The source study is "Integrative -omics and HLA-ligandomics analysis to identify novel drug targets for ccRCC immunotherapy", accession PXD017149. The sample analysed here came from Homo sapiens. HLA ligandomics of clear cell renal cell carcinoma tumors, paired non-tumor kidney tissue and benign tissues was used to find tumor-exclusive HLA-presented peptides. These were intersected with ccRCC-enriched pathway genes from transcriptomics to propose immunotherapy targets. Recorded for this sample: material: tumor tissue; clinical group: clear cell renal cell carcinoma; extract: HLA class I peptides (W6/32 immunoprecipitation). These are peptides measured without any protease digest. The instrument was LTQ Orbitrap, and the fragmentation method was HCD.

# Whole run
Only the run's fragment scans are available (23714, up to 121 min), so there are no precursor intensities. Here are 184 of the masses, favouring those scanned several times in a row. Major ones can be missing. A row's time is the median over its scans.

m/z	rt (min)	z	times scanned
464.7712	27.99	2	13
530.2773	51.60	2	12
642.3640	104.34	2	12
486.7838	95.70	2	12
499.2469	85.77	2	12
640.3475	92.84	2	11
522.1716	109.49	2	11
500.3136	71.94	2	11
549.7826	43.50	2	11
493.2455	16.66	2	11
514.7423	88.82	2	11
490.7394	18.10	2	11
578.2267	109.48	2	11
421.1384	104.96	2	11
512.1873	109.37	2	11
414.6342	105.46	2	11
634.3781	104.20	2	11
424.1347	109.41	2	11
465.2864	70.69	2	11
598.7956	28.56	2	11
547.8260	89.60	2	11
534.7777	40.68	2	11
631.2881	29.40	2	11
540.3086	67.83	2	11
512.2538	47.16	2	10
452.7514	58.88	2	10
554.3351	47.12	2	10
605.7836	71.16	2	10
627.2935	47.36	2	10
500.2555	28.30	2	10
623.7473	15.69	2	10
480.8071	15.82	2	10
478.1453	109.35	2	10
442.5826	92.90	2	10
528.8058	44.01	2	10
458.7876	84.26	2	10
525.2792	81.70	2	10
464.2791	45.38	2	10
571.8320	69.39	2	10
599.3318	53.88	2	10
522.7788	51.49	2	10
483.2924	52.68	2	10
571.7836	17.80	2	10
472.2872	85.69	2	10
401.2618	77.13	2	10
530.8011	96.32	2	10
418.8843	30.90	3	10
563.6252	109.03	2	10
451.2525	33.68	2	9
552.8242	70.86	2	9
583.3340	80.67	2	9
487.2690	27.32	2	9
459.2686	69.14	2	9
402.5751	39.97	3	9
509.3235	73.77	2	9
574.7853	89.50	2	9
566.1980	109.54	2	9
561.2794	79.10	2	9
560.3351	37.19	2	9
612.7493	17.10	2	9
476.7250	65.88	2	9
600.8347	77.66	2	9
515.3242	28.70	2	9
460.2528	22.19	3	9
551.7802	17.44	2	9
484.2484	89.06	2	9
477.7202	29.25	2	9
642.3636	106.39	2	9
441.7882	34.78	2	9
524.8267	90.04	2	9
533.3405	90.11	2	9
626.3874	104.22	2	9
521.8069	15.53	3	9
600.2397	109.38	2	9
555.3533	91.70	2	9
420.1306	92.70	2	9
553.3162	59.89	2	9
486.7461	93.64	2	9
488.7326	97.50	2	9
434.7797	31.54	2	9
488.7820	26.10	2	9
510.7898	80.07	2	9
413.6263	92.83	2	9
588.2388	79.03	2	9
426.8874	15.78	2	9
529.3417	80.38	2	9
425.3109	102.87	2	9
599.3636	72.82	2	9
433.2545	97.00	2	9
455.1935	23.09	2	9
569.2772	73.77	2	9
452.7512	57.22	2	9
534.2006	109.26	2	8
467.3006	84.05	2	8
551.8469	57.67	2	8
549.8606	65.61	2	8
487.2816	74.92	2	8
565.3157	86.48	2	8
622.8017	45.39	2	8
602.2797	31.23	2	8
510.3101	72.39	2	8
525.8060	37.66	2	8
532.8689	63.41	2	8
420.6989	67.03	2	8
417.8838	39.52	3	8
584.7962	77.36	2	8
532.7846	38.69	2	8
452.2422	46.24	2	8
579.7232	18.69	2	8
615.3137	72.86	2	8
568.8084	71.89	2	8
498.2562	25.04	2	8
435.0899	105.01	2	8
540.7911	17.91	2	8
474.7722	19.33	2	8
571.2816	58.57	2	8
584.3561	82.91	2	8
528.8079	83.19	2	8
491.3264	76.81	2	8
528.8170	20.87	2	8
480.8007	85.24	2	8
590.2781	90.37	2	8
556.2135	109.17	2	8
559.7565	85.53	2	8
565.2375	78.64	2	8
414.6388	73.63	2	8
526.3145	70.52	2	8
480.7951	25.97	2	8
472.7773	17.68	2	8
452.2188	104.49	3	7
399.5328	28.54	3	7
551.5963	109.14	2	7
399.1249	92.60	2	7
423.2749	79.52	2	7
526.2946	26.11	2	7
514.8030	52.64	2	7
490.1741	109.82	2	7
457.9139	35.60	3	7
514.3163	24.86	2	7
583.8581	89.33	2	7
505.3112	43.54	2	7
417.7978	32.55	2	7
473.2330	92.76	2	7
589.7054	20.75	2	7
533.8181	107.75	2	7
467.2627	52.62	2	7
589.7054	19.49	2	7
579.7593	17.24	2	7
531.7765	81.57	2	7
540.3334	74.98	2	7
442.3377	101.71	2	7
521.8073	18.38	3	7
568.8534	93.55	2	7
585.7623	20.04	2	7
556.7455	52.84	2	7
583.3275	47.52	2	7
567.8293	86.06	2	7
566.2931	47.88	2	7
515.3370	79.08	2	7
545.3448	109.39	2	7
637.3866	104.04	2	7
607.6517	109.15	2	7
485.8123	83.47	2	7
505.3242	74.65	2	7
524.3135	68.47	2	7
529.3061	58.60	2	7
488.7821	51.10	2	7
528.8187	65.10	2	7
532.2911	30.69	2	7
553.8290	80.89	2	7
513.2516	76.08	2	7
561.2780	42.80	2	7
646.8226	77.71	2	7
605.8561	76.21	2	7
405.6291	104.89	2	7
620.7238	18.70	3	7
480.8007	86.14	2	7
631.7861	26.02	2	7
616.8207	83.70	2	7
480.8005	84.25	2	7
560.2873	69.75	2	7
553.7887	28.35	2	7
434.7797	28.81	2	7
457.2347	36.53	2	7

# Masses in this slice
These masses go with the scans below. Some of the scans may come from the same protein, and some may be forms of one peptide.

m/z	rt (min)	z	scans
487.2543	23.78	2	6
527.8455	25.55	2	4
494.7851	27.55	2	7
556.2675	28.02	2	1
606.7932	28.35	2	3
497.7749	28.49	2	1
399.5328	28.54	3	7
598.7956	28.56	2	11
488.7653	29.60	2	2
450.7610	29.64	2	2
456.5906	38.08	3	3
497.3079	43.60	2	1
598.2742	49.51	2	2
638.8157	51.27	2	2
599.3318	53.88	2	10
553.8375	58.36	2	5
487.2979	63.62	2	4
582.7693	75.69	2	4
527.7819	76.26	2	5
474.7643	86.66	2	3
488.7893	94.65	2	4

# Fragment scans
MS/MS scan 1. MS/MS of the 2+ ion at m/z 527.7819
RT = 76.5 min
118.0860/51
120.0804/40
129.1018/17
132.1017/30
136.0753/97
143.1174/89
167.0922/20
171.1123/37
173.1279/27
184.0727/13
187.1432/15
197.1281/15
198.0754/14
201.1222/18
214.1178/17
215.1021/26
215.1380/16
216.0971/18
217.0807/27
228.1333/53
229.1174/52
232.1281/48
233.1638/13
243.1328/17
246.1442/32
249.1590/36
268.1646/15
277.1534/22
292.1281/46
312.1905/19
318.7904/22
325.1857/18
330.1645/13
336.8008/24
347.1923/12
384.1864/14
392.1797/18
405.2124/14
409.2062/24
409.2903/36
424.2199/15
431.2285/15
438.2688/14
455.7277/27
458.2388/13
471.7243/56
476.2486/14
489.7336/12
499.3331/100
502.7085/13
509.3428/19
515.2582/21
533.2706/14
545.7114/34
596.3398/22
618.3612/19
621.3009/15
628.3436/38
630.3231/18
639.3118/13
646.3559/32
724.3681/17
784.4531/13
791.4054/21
Peptide candidates: {"GLGSAFLYQV": "very high, 99%"}
Source protein: Monocarboxylate transporter 5 (SLC16A4, O15374)
Assignments:
m/z 118.09: y1
m/z 120.08: immonium F
m/z 136.08: immonium Y
m/z 143.12: a2
m/z 171.11: b2
m/z 216.10: int. GSA
m/z 228.13: b3
m/z 229.12: y2-NH3
m/z 246.14: y2
m/z 392.18: y3-NH3
m/z 405.21: int. LYQ
m/z 409.21: y3
m/z 424.22: int. FLY
m/z 515.26: b6-H2O
m/z 533.27: b6
m/z 618.36: a7
m/z 628.34: b7-H2O
m/z 646.36: b7
m/z 791.41: b8-H2O

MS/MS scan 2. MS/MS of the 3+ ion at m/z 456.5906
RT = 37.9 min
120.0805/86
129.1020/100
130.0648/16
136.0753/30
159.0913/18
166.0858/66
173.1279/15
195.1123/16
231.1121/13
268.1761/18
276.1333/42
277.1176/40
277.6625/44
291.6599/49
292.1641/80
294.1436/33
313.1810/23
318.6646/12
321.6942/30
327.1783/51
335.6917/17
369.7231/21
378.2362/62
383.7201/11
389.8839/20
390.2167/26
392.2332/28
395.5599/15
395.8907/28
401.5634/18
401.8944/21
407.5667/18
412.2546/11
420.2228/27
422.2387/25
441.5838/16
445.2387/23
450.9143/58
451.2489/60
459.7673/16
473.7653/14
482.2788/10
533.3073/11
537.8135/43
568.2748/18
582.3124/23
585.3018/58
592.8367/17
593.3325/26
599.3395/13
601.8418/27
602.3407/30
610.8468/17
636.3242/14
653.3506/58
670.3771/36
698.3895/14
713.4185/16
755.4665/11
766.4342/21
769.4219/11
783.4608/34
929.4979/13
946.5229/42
Peptide candidates: {"KRWQAIYKQF": "very high, 99%"}
Source protein: Calpain small subunit 1 (CAPNS1, P04632)
Assignments:
m/z 120.08: immonium F
m/z 136.08: immonium Y
m/z 159.09: immonium W
m/z 166.09: y1
m/z 268.18: b2-NH3
m/z 276.13: y2-H2O
m/z 277.12: y2-NH3
m/z 291.66: b4-NH3 2+
m/z 292.16: int. YK
m/z 294.14: y2
m/z 327.18: b5-NH3 2+
m/z 335.69: b5 2+
m/z 383.72: b6-NH3 2+
m/z 392.23: b6 2+
m/z 420.22: int. YKQ
m/z 422.24: y3
m/z 450.91: p-NH3 3+
m/z 451.25: p-NH3 3+ isotope
m/z 473.77: b7 2+
m/z 533.31: int. IYKQ
m/z 537.81: b8 2+
m/z 568.27: y4-NH3
m/z 582.31: b4-NH3
m/z 585.30: y4
m/z 592.84: b9-H2O 2+
m/z 593.33: b9-NH3 2+
m/z 599.34: b4
m/z 601.84: b9 2+
m/z 602.34: b9 2+ isotope
m/z 653.35: b5-NH3
m/z 670.38: b5
m/z 698.39: y5
m/z 755.47: a6
m/z 766.43: b6-NH3
m/z 769.42: y6
m/z 783.46: b6
m/z 929.50: b7-NH3
m/z 946.52: b7

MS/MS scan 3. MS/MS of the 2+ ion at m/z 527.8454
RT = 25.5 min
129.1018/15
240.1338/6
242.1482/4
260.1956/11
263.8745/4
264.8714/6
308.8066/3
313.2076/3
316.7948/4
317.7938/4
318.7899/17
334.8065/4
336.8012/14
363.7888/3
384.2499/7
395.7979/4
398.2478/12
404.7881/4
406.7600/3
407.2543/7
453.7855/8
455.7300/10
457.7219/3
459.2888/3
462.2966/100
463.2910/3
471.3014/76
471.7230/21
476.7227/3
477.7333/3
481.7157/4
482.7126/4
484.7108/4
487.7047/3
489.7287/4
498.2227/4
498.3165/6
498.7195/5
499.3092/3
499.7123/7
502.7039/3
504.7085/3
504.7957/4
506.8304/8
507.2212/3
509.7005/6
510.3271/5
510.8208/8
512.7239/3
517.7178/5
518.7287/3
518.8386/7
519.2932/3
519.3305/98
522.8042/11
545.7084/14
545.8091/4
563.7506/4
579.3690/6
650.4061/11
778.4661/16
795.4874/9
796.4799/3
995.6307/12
Peptide candidates: {"RRLGLAQKL": "very high, 98%"}
Source protein: N-alpha-acetyltransferase 10 (NAA10, P41227) (or a close relative)
Assignments:
m/z 242.15: int. GLA
m/z 260.20: y2
m/z 313.21: b2
m/z 398.25: b7 2+
m/z 453.79: b8-NH3 2+
m/z 459.29: y4
m/z 462.30: b8 2+
m/z 518.84: p-H2O 2+
m/z 519.33: p-NH3 2+
m/z 579.37: b5-NH3
m/z 650.41: b6-NH3
m/z 778.47: b7-NH3
m/z 795.49: b7

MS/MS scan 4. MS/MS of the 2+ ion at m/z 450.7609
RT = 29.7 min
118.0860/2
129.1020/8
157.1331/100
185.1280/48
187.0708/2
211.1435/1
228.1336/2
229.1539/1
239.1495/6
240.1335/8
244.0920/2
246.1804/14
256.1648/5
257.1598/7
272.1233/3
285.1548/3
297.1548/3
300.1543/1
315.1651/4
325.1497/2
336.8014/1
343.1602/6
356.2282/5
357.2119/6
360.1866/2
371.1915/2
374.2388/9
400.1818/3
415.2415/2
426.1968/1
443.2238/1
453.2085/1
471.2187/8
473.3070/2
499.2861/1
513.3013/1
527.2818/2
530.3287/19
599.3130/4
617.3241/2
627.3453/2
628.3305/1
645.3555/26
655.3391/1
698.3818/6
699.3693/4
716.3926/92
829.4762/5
Peptide candidates: {"ALADGVQKV": "very high, 99%"}
Source protein: Apolipoprotein L1 (APOL1, O14791)
Assignments:
m/z 118.09: y1
m/z 157.13: a2
m/z 185.13: b2
m/z 187.07: int. AD
m/z 228.13: int. VQ
m/z 229.15: y2-NH3
m/z 244.09: int. ADG
m/z 246.18: y2
m/z 256.16: b3
m/z 257.16: int. QK
m/z 272.12: int. DGV
m/z 285.15: int. GVQ
m/z 300.15: int. LAD
m/z 343.16: int. ADGV
m/z 356.23: y3-H2O
m/z 357.21: y3-NH3
m/z 371.19: b4
m/z 374.24: y3
m/z 400.18: int. DGVQ
m/z 415.24: y8 2+
m/z 473.31: y4
m/z 499.29: a6
m/z 513.30: y5-NH3
m/z 527.28: b6
m/z 530.33: y5
m/z 627.35: y6-H2O
m/z 628.33: y6-NH3
m/z 645.36: y6
m/z 655.34: b7
m/z 698.38: y7-H2O
m/z 699.37: y7-NH3
m/z 716.39: y7
m/z 829.48: y8

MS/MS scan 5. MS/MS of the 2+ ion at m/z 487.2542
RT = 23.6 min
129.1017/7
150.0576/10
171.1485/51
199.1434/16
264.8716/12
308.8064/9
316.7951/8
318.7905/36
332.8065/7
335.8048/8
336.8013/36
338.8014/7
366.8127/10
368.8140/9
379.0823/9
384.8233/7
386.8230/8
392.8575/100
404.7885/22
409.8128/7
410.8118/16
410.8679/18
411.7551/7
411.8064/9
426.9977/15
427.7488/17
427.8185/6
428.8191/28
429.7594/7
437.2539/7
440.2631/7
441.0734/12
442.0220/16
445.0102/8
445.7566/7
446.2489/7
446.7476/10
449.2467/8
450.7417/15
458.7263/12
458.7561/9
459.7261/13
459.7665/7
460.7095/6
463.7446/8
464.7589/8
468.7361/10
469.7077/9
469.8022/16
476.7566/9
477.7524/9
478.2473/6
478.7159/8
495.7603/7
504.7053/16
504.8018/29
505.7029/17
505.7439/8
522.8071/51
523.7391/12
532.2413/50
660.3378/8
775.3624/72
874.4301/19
Peptide candidates: {"VVDKPPSTM": "very high, 99%"}
Source protein: Gamma-adducin (ADD3, Q9UEY8)
Assignments:
m/z 150.06: y1
m/z 171.15: a2
m/z 199.14: b2
m/z 478.25: p-H2O 2+
m/z 532.24: y5
m/z 660.34: y6
m/z 775.36: y7
m/z 874.43: y8

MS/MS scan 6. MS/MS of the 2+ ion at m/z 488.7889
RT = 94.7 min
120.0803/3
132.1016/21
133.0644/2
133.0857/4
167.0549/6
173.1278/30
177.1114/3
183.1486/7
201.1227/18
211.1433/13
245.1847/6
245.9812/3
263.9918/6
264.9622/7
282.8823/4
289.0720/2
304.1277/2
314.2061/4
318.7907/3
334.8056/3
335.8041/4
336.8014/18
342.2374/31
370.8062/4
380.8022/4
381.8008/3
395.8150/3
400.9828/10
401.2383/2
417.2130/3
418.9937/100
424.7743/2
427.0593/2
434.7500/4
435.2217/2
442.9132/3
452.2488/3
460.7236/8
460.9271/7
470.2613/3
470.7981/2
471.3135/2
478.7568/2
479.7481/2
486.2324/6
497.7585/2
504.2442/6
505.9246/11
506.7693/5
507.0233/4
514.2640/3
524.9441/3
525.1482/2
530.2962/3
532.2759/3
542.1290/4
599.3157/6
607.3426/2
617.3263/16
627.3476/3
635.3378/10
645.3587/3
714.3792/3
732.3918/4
Peptide candidates: {"SLISSFPLL": "very high, 99%"}
Source protein: Glutathione S-transferase A1 (GSTA1, P08263) (or a close relative)
Assignments:
m/z 120.08: immonium F
m/z 132.10: y1
m/z 173.13: a2
m/z 201.12: b2
m/z 245.18: y2
m/z 314.21: b3
m/z 342.24: y3
m/z 401.24: b4
m/z 435.22: int. ISSF
m/z 470.26: b5-H2O
m/z 607.34: a6
m/z 617.33: b6-H2O
m/z 635.34: b6
m/z 645.36: y6-H2O
m/z 714.38: b7-H2O
m/z 732.39: b7

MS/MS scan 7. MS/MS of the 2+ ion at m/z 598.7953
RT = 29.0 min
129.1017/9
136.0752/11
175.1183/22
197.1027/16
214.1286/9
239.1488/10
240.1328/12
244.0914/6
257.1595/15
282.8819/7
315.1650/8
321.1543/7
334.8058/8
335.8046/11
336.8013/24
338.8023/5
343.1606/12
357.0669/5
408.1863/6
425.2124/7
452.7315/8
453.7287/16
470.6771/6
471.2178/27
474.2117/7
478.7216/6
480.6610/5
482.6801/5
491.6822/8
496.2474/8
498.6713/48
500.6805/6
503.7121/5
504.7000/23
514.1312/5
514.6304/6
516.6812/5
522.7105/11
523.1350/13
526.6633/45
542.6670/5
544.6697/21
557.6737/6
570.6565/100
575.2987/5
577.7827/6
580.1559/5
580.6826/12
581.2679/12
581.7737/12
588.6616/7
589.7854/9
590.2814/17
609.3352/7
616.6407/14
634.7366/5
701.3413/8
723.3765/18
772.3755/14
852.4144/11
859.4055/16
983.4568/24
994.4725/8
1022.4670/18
Peptide candidates: {"GRMENLASYR": "very high, 99%"}
Source protein: Protein phosphatase 1 regulatory subunit 3C (PPP1R3C, Q9UQK1)
Assignments:
m/z 136.08: immonium Y
m/z 175.12: y1
m/z 197.10: b2-NH3
m/z 214.13: b2
m/z 321.15: y2-NH3
m/z 408.19: y3-NH3
m/z 425.21: y3
m/z 474.21: b4
m/z 496.25: y4
m/z 589.79: p-H2O 2+
m/z 590.28: p-NH3 2+
m/z 609.34: y5
m/z 701.34: b6
m/z 723.38: y6
m/z 772.38: b7
m/z 852.41: y7
m/z 859.41: b8
m/z 983.46: y8
m/z 994.47: a9
m/z 1022.47: b9

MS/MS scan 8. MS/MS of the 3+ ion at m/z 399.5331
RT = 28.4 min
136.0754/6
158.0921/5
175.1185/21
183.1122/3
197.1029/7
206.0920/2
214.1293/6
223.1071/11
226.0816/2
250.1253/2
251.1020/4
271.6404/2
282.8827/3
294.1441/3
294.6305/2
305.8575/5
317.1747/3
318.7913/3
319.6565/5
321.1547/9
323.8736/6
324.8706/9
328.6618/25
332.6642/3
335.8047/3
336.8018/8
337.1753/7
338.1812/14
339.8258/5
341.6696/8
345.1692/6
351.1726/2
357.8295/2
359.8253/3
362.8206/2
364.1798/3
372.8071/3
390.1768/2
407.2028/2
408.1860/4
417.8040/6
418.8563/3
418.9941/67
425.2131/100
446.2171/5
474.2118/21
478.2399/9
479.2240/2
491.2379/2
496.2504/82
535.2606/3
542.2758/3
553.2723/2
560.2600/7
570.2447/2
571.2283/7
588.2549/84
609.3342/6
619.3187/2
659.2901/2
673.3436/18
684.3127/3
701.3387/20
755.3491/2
Same neutral mass as scan 7, in a different charge state. Recurring here: scan 7's b2, b4, b6, y1, y3, y4 and y5.
Peptide candidates: {"GRMENLASYR": "very high, 99%"}
Source protein: Protein phosphatase 1 regulatory subunit 3C (PPP1R3C, Q9UQK1)
Assignments:
m/z 136.08: immonium Y
m/z 158.09: y1-NH3
m/z 175.12: y1
m/z 197.10: b2-NH3
m/z 214.13: b2
m/z 223.11: int. SY-CO
m/z 251.10: int. SY
m/z 294.63: b5 2+
m/z 317.17: a3
m/z 321.15: y2-NH3
m/z 338.18: y2
m/z 345.17: b3
m/z 351.17: b6 2+
m/z 407.20: y3-H2O
m/z 408.19: y3-NH3
m/z 425.21: y3
m/z 446.22: a4
m/z 474.21: b4
m/z 478.24: y4-H2O
m/z 479.22: y4-NH3
m/z 496.25: y4
m/z 560.26: a5
m/z 570.24: b5-H2O
m/z 571.23: b5-NH3
m/z 588.25: b5
m/z 609.33: y5
m/z 673.34: a6
m/z 684.31: b6-NH3
m/z 701.34: b6
m/z 755.35: b7-NH3

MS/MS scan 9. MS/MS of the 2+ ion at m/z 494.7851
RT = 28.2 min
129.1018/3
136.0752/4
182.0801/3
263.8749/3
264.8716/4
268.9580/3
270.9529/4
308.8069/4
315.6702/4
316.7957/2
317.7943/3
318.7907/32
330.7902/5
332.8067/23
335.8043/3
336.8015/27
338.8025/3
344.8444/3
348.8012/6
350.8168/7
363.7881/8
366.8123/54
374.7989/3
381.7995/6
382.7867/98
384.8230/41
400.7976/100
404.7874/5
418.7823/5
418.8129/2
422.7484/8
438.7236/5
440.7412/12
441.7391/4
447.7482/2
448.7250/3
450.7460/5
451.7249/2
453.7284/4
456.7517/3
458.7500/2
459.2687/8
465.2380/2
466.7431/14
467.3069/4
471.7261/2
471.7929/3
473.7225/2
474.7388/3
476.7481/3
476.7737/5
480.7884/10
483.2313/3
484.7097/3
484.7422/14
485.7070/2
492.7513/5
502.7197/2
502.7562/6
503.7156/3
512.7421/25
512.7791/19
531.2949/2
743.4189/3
Peptide candidates: no confident match

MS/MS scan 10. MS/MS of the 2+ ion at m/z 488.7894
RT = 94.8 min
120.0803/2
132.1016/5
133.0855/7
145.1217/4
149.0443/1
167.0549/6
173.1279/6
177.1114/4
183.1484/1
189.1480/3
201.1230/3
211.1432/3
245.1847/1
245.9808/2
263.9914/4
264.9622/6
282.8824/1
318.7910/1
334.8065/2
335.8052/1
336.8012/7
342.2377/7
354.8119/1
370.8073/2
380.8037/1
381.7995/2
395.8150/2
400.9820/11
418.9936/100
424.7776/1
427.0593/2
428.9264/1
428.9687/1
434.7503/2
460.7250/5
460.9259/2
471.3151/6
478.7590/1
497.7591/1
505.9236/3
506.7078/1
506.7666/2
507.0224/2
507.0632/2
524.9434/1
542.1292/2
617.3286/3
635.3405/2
The same precursor as scan 6 and at about the same time. Shared peaks include that scan's b2, b6, y1, y2 and y3.
Peptide candidates: {"SLISSFPLL": "moderate, 80%", "ITTATFPIL": "very low, 10%"}
Source protein: Glutathione S-transferase A1 (GSTA1, P08263) (or a close relative), if the peptide is right
Assignments for the leading candidate:
m/z 120.08: immonium F
m/z 132.10: y1
m/z 173.13: a2
m/z 201.12: b2
m/z 245.18: y2
m/z 342.24: y3
m/z 617.33: b6-H2O
m/z 635.34: b6

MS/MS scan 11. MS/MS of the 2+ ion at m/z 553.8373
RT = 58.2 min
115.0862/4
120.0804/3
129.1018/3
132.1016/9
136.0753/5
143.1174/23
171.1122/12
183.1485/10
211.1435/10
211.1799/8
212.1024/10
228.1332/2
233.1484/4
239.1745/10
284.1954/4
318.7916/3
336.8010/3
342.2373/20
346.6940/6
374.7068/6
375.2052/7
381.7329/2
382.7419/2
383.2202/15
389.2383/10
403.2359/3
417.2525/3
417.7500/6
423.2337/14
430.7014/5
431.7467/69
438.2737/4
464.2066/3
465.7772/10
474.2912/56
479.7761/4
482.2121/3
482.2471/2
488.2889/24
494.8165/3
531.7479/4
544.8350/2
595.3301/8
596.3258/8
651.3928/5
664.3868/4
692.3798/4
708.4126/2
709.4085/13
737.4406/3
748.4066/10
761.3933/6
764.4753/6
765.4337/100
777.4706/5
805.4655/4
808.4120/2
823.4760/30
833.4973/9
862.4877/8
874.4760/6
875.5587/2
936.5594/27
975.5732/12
Peptide candidates: {"GLLNRPNPLL": "very high, 99%"}
Source protein: Patatin-like phospholipase domain-containing protein 2 (PNPLA2, Q96AD5)
Assignments:
m/z 132.10: y1
m/z 143.12: a2
m/z 171.11: b2
m/z 183.15: int. PL-CO
m/z 211.14: int. PL
m/z 212.10: int. PN
m/z 228.13: int. LN
m/z 284.20: b3
m/z 342.24: y3
m/z 374.71: b7-NH3 2+
m/z 383.22: b7 2+
m/z 423.23: b8-NH3 2+
m/z 431.75: b8 2+
m/z 479.78: b9-NH3 2+
m/z 482.25: int. NRPN
m/z 488.29: b9 2+
m/z 544.84: p-H2O 2+
m/z 651.39: b6
m/z 737.44: a7
m/z 748.41: b7-NH3
m/z 765.43: b7
m/z 823.48: y7
m/z 862.49: b8
m/z 936.56: y8
m/z 975.57: b9

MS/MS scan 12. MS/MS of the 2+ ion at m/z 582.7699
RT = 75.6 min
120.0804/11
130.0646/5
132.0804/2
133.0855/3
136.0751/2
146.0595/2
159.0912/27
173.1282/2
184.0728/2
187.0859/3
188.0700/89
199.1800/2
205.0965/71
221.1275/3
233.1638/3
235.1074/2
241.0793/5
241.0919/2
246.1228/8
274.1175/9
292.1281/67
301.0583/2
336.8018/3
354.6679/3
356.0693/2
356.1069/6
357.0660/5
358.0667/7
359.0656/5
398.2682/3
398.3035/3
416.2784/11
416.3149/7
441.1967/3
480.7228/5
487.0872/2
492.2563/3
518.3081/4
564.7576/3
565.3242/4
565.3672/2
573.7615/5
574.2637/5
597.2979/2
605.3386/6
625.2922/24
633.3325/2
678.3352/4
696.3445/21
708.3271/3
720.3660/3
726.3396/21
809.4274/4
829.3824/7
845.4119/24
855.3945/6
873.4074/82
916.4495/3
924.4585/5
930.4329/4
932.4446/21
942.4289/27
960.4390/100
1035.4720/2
Peptide candidates: {"(pyro)-QEDLRTFSW": "very high, 99%"}
Source protein: Ras GTPase-activating protein-binding protein 1 (G3BP1, Q13283)
Assignments:
m/z 120.08: immonium F
m/z 159.09: immonium W
m/z 187.09: y1-H2O
m/z 205.10: y1
m/z 235.11: int. FS
m/z 241.08: b2
m/z 274.12: y2-H2O
m/z 292.13: y2
m/z 354.67: b6-H2O 2+
m/z 356.11: b3
m/z 480.72: b8 2+
m/z 492.26: int. RTFS
m/z 518.31: int. LRTF
m/z 573.76: p-H2O 2+
m/z 574.26: p-H2O 2+ isotope
m/z 597.30: a5
m/z 625.29: b5
m/z 678.34: y5-H2O
m/z 696.34: y5
m/z 708.33: b6-H2O
m/z 726.34: b6
m/z 809.43: y6
m/z 845.41: a7
m/z 855.39: b7-H2O
m/z 873.41: b7
m/z 924.46: y7
m/z 932.44: a8
m/z 942.43: b8-H2O
m/z 960.44: b8

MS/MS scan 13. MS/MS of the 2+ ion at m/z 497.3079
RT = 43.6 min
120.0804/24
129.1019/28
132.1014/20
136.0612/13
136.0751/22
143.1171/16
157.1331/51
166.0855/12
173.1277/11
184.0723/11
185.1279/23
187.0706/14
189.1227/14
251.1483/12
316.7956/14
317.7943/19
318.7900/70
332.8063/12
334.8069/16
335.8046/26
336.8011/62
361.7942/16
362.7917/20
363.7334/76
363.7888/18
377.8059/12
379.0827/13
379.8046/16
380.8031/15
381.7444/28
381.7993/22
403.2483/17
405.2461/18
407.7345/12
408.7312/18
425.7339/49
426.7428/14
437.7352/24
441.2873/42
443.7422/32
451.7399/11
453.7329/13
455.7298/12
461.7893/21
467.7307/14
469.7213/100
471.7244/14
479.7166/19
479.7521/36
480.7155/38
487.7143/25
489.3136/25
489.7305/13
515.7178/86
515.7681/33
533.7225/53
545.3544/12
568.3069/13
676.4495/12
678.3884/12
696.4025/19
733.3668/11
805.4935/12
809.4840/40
Peptide candidates: {"ALLKHLEGI": "very high, 99%"}
Source protein: Bisphosphoglycerate mutase (BPGM, P07738)
Assignments:
m/z 132.10: y1
m/z 157.13: a2
m/z 185.13: b2
m/z 189.12: y2
m/z 403.25: b7 2+
m/z 405.25: y7 2+
m/z 461.79: y8 2+
m/z 545.35: b5-H2O
m/z 568.31: y5
m/z 676.45: b6
m/z 678.39: y6-H2O
m/z 696.40: y6
m/z 805.49: b7
m/z 809.48: y7

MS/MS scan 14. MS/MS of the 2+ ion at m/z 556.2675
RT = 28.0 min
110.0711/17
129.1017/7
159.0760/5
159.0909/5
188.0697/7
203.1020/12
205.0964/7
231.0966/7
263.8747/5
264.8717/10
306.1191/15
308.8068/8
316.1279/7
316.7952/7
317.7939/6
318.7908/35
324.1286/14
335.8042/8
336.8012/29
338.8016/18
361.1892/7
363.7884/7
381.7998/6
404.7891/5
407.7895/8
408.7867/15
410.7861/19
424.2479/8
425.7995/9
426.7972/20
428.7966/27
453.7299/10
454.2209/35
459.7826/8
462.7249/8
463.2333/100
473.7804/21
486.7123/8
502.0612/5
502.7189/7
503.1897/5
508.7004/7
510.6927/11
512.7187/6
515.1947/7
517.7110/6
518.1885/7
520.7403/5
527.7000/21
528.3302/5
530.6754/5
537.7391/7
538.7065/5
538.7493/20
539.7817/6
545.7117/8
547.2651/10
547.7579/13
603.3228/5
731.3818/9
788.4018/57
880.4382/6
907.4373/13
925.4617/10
Peptide candidates: {"GEHGQRIEW": "very high, 99%"}
Source protein: 28S rRNA (uridine-N(3))-methyltransferase (SPOUT1, Q5T280)
Assignments:
m/z 110.07: immonium H
m/z 159.08: a2
m/z 159.09: immonium W
m/z 205.10: y1
m/z 306.12: b3-H2O
m/z 316.13: y2-H2O
m/z 324.13: b3
m/z 454.22: b8 2+
m/z 463.23: y7 2+
m/z 547.27: p-H2O 2+
m/z 547.76: p-NH3 2+
m/z 603.32: y4
m/z 731.38: y5
m/z 788.40: y6
m/z 907.44: b8
m/z 925.46: y7

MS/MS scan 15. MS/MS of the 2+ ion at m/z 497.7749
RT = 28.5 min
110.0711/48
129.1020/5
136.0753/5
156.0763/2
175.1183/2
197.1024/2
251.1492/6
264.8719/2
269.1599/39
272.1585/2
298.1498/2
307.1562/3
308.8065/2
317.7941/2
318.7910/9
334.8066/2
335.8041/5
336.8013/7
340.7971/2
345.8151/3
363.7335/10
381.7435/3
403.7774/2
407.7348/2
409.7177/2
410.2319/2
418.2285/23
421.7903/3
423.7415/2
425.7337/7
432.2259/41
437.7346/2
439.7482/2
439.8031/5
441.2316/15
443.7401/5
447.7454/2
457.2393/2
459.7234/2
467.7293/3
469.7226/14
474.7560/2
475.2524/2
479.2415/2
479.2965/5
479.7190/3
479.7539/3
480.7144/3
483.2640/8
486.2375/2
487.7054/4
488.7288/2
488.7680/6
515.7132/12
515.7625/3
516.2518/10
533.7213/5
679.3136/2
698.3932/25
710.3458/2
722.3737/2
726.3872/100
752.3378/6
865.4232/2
Peptide candidates: {"GRNSTPLHL": "very high, 98%"}
Source protein: Poly [ADP-ribose] polymerase tankyrase-1 (TNKS, O95271)
Assignments:
m/z 110.07: immonium H
m/z 197.10: b2-NH3
m/z 251.15: y2-H2O
m/z 269.16: y2
m/z 298.15: b6-H2O 2+
m/z 307.16: b6 2+
m/z 432.23: b8 2+
m/z 479.30: y4
m/z 488.77: p-H2O 2+
m/z 516.25: b5
m/z 698.39: a7
m/z 726.39: b7

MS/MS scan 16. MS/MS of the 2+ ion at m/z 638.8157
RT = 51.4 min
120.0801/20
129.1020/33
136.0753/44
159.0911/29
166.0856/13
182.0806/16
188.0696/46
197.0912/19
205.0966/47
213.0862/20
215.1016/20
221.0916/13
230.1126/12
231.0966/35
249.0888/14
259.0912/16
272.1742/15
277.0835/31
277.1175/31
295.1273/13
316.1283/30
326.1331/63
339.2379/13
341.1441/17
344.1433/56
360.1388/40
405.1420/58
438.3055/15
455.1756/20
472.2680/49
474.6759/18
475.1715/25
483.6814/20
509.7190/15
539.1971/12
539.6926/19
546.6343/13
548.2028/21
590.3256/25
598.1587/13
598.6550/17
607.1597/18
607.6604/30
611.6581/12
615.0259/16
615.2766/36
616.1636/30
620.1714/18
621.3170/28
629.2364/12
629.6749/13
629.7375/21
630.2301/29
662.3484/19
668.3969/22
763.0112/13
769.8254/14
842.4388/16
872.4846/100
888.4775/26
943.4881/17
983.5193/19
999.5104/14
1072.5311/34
Peptide candidates: {"M(ox)EQPIKVTEW": "very high, 99%"}
Source protein: Junction plakoglobin (JUP, P14923)
Assignments:
m/z 159.09: immonium W
m/z 205.10: y1
m/z 213.09: b2-CH4SO
m/z 249.09: a2
m/z 277.08: b2
m/z 316.13: y2-H2O
m/z 339.24: int. PIK
m/z 341.14: b3-CH4SO
m/z 405.14: b3
m/z 438.31: int. PIKV
m/z 615.28: b5
m/z 662.35: y5
m/z 668.40: int. PIKVTE
m/z 842.44: b7
m/z 872.48: y7
m/z 943.49: b8
m/z 983.52: y8-NH3
m/z 1072.53: b9

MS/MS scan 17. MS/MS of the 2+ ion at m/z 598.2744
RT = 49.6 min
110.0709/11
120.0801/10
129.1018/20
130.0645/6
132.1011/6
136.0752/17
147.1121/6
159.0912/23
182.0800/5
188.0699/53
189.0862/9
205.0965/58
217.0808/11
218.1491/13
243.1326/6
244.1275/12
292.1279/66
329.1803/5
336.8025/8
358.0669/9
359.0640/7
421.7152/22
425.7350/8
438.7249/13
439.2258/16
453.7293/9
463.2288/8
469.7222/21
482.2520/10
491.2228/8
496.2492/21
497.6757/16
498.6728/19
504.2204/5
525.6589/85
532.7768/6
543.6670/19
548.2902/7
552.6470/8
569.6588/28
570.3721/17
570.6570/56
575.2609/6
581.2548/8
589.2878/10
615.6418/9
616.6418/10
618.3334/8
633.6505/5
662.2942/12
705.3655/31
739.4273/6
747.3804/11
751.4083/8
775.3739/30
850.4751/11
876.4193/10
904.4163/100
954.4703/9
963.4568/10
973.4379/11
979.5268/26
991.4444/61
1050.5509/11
Peptide candidates: {"SEMRASLESW": "very high, 99%"}
Source protein: 2'-5'-oligoadenylate synthase 3 (OAS3, Q9Y6K5)
Assignments:
m/z 159.09: immonium W
m/z 189.09: a2
m/z 205.10: y1
m/z 217.08: b2
m/z 292.13: y2
m/z 504.22: b4
m/z 575.26: b5
m/z 662.29: b6
m/z 747.38: a7
m/z 775.37: b7
m/z 876.42: a8
m/z 904.42: b8
m/z 963.46: a9
m/z 973.44: b9-H2O
m/z 991.44: b9

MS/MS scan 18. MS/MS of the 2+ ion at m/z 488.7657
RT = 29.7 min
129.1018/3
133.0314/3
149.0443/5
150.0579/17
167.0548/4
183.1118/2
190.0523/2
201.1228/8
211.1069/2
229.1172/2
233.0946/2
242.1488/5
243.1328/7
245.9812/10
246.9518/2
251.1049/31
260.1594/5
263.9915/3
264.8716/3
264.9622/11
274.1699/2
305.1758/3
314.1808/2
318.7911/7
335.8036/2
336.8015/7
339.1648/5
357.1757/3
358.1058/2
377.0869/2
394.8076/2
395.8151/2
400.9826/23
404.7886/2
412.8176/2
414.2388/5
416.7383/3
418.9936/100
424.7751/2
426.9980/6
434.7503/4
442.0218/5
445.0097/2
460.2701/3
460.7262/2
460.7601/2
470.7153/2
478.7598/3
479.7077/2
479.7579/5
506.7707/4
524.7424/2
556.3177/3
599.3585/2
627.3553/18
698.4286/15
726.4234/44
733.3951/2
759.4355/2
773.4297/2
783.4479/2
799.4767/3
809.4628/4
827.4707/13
Peptide candidates: {"RSGVGVAVTM": "moderate, 80%", "ARVQTAVTM": "very low, 10%"}
Assignments for the leading candidate:
m/z 150.06: y1
m/z 233.09: y2-H2O
m/z 251.10: y2
m/z 305.18: b7-H2O 2+
m/z 314.18: b7 2+
m/z 414.24: b9 2+
m/z 479.76: p-H2O 2+
m/z 556.32: b6
m/z 599.36: a7
m/z 627.36: b7
m/z 698.43: a8
m/z 726.42: b8
m/z 733.40: y8
m/z 799.48: a9
m/z 809.46: b9-H2O
m/z 827.47: b9

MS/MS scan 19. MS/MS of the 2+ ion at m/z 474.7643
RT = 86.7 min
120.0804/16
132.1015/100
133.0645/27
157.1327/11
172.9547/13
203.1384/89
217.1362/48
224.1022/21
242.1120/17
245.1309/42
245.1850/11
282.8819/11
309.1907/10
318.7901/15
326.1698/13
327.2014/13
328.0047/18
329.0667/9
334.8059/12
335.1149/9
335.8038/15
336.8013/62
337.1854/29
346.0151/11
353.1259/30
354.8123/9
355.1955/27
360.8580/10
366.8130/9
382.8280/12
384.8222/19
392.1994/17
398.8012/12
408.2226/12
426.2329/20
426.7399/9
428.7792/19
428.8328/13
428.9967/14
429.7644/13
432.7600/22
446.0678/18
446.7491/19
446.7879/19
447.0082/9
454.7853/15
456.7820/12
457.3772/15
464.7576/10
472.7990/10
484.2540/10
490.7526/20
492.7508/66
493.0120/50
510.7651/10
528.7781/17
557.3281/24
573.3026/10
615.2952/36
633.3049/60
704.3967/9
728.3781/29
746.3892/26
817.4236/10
Peptide candidates: {"MLFPGSIAL": "very high, 99%"}
Source protein: Microtubule-associated protein RP/EB family member 1 (MAPRE1, Q15691)
Assignments:
m/z 120.08: immonium F
m/z 132.10: y1
m/z 203.14: y2
m/z 217.14: a2
m/z 224.10: int. PGS-H2O
m/z 242.11: int. PGS
m/z 245.13: b2
m/z 355.20: int. PGSI
m/z 392.20: b3
m/z 426.23: int. PGSIA
m/z 557.33: y6
m/z 615.30: b6-H2O
m/z 633.30: b6
m/z 704.40: y7
m/z 728.38: b7-H2O
m/z 746.39: b7
m/z 817.42: b8

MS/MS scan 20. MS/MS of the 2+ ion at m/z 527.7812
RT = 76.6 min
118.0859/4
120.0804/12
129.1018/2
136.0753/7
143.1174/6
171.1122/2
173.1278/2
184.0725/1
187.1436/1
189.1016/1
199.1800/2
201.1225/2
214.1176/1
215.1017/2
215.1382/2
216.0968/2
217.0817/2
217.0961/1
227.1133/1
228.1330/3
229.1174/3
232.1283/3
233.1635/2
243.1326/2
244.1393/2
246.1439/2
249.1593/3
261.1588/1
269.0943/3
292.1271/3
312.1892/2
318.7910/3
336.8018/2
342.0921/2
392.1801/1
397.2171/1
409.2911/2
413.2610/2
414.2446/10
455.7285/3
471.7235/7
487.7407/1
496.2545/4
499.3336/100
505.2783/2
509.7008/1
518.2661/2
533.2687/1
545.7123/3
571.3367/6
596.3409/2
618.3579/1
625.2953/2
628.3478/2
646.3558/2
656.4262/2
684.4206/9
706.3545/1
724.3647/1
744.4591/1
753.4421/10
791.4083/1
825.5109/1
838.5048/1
The same precursor as scan 1 and at about the same time. The peaks in common include scan 1's b2, b3, b6, b7, y1 and y2.
Peptide candidates: {"GLGSAFLYQV": "very high, 99%"}
Source protein: Monocarboxylate transporter 5 (SLC16A4, O15374)
Assignments:
m/z 118.09: y1
m/z 120.08: immonium F
m/z 136.08: immonium Y
m/z 143.12: a2
m/z 171.11: b2
m/z 228.13: b3
m/z 229.12: y2-NH3
m/z 246.14: y2
m/z 392.18: y3-NH3
m/z 505.28: a6
m/z 533.27: b6
m/z 618.36: a7
m/z 628.35: b7-H2O
m/z 646.36: b7
m/z 791.41: b8-H2O

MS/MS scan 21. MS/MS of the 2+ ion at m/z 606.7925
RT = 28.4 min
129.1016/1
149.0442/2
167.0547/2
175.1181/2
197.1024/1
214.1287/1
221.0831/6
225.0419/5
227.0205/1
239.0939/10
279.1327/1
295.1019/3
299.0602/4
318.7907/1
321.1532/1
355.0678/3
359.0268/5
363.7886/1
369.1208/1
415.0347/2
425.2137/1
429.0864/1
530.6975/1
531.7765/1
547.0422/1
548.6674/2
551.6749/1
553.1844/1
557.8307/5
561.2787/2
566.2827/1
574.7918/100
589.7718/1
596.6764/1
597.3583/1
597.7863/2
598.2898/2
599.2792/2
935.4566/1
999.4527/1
Against scan 8, the neutral mass is about 15.99 Da heavier. The peaks in common include that scan's b2, y1 and y3.
Peptide candidates: {"GRM(ox)ENLASYR": "high, 90%"}
Source protein: Protein phosphatase 1 regulatory subunit 3C (PPP1R3C, Q9UQK1)
Assignments:
m/z 175.12: y1
m/z 197.10: b2-NH3
m/z 214.13: b2
m/z 321.15: y2-NH3
m/z 425.21: y3
m/z 574.79: p-CH4SO 2+
m/z 597.79: p-H2O 2+
m/z 598.29: p-NH3 2+
m/z 935.46: y8-CH4SO
m/z 999.45: y8

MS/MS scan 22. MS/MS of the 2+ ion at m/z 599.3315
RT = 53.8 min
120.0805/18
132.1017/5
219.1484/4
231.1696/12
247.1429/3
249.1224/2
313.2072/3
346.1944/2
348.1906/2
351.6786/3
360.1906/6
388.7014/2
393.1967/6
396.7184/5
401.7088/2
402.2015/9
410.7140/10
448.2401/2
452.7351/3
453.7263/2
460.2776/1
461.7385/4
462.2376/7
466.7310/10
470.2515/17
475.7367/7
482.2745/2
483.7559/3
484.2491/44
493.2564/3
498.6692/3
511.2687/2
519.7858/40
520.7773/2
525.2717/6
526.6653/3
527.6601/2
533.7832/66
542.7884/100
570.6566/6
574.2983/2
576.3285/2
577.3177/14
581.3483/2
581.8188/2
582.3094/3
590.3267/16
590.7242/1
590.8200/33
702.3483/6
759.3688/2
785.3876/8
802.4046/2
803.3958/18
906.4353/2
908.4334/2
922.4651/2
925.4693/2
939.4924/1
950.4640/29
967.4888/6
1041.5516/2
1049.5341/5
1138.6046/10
Peptide candidates: {"RRFMQTFVL": "very high, 99%"}
Source protein: Ras GTPase-activating protein-binding protein 1 (G3BP1, Q13283)
Assignments:
m/z 120.08: immonium F
m/z 132.10: y1
m/z 219.15: int. FV-CO
m/z 231.17: y2
m/z 247.14: int. FV
m/z 249.12: int. TF
m/z 313.21: b2
m/z 348.19: int. TFV
m/z 351.68: b5-NH3 2+
m/z 360.19: b5 2+
m/z 401.71: b6-H2O 2+
m/z 402.20: b6-NH3 2+
m/z 410.71: b6 2+
m/z 460.28: b3
m/z 475.74: b7-NH3 2+
m/z 484.25: b7 2+
m/z 525.27: b8-NH3 2+
m/z 533.78: b8 2+
m/z 590.33: p-H2O 2+
m/z 590.82: p-NH3 2+
m/z 702.35: b5-NH3
m/z 802.40: b6-H2O
m/z 803.40: b6-NH3
m/z 939.49: a7
m/z 950.46: b7-NH3
m/z 967.49: b7
m/z 1041.55: y8
m/z 1049.53: b8-NH3

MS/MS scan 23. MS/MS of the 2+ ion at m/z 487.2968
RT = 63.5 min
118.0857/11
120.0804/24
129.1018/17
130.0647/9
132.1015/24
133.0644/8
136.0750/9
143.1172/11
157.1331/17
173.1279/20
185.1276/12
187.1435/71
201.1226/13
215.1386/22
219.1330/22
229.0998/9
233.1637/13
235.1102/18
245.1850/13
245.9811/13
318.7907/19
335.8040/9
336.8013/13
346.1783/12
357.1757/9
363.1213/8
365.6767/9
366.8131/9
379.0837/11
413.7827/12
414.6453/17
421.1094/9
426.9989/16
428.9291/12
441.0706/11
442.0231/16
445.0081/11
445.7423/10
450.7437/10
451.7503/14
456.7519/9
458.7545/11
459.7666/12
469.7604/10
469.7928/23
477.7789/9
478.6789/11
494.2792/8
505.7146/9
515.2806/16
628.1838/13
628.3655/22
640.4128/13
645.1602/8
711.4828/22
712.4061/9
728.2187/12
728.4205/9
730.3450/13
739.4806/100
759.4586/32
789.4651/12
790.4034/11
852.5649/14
Peptide candidates: {"ALLRVSVLC": "low, 60%"}
Source protein: Apolipoprotein L1 (APOL1, O14791), if the peptide is right
Assignments:
m/z 157.13: a2
m/z 185.13: b2
m/z 235.11: y2
m/z 640.41: b6
m/z 711.48: a7
m/z 739.48: b7
m/z 789.47: y7
m/z 852.56: b8

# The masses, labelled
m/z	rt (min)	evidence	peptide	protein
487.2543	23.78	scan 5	VVDKPPSTM	ADD3
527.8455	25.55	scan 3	RRLGLAQKL	NAA10 (or a close relative)
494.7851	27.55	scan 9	unlabelled	-
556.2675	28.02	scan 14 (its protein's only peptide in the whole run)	GEHGQRIEW	SPOUT1 (rests on one peptide)
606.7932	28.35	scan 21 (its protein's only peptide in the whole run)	GRM(ox)ENLASYR	PPP1R3C (rests on one peptide)
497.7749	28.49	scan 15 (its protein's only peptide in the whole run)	GRNSTPLHL	TNKS (rests on one peptide)
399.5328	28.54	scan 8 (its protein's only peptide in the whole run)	GRMENLASYR	PPP1R3C (rests on one peptide)
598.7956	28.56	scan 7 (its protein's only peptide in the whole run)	GRMENLASYR	PPP1R3C (rests on one peptide)
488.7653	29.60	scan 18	RSGVGVAVTM (uncertain)	-
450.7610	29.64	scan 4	ALADGVQKV	APOL1
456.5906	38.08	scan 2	KRWQAIYKQF	CAPNS1
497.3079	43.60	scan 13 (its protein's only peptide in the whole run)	ALLKHLEGI	BPGM (rests on one peptide)
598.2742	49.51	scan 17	SEMRASLESW	OAS3
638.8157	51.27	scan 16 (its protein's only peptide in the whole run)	M(ox)EQPIKVTEW	JUP (rests on one peptide)
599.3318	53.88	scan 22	RRFMQTFVL	G3BP1
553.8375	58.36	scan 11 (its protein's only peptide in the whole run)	GLLNRPNPLL	PNPLA2 (rests on one peptide)
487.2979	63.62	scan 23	ALLRVSVLC (uncertain)	APOL1, if the peptide is right
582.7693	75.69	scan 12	(pyro)-QEDLRTFSW	G3BP1
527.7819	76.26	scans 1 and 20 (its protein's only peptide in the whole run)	GLGSAFLYQV	SLC16A4 (rests on one peptide)
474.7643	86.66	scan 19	MLFPGSIAL	MAPRE1
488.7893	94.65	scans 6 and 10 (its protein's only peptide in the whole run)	SLISSFPLL	GSTA1 (or a close relative) (rests on one peptide)

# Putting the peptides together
- Scans 12 and 22: 2 peptides of Ras GTPase-activating protein-binding protein 1 (G3BP1, Q13283). These scans cover residues 106-114 and 243-251 of its 466 residues.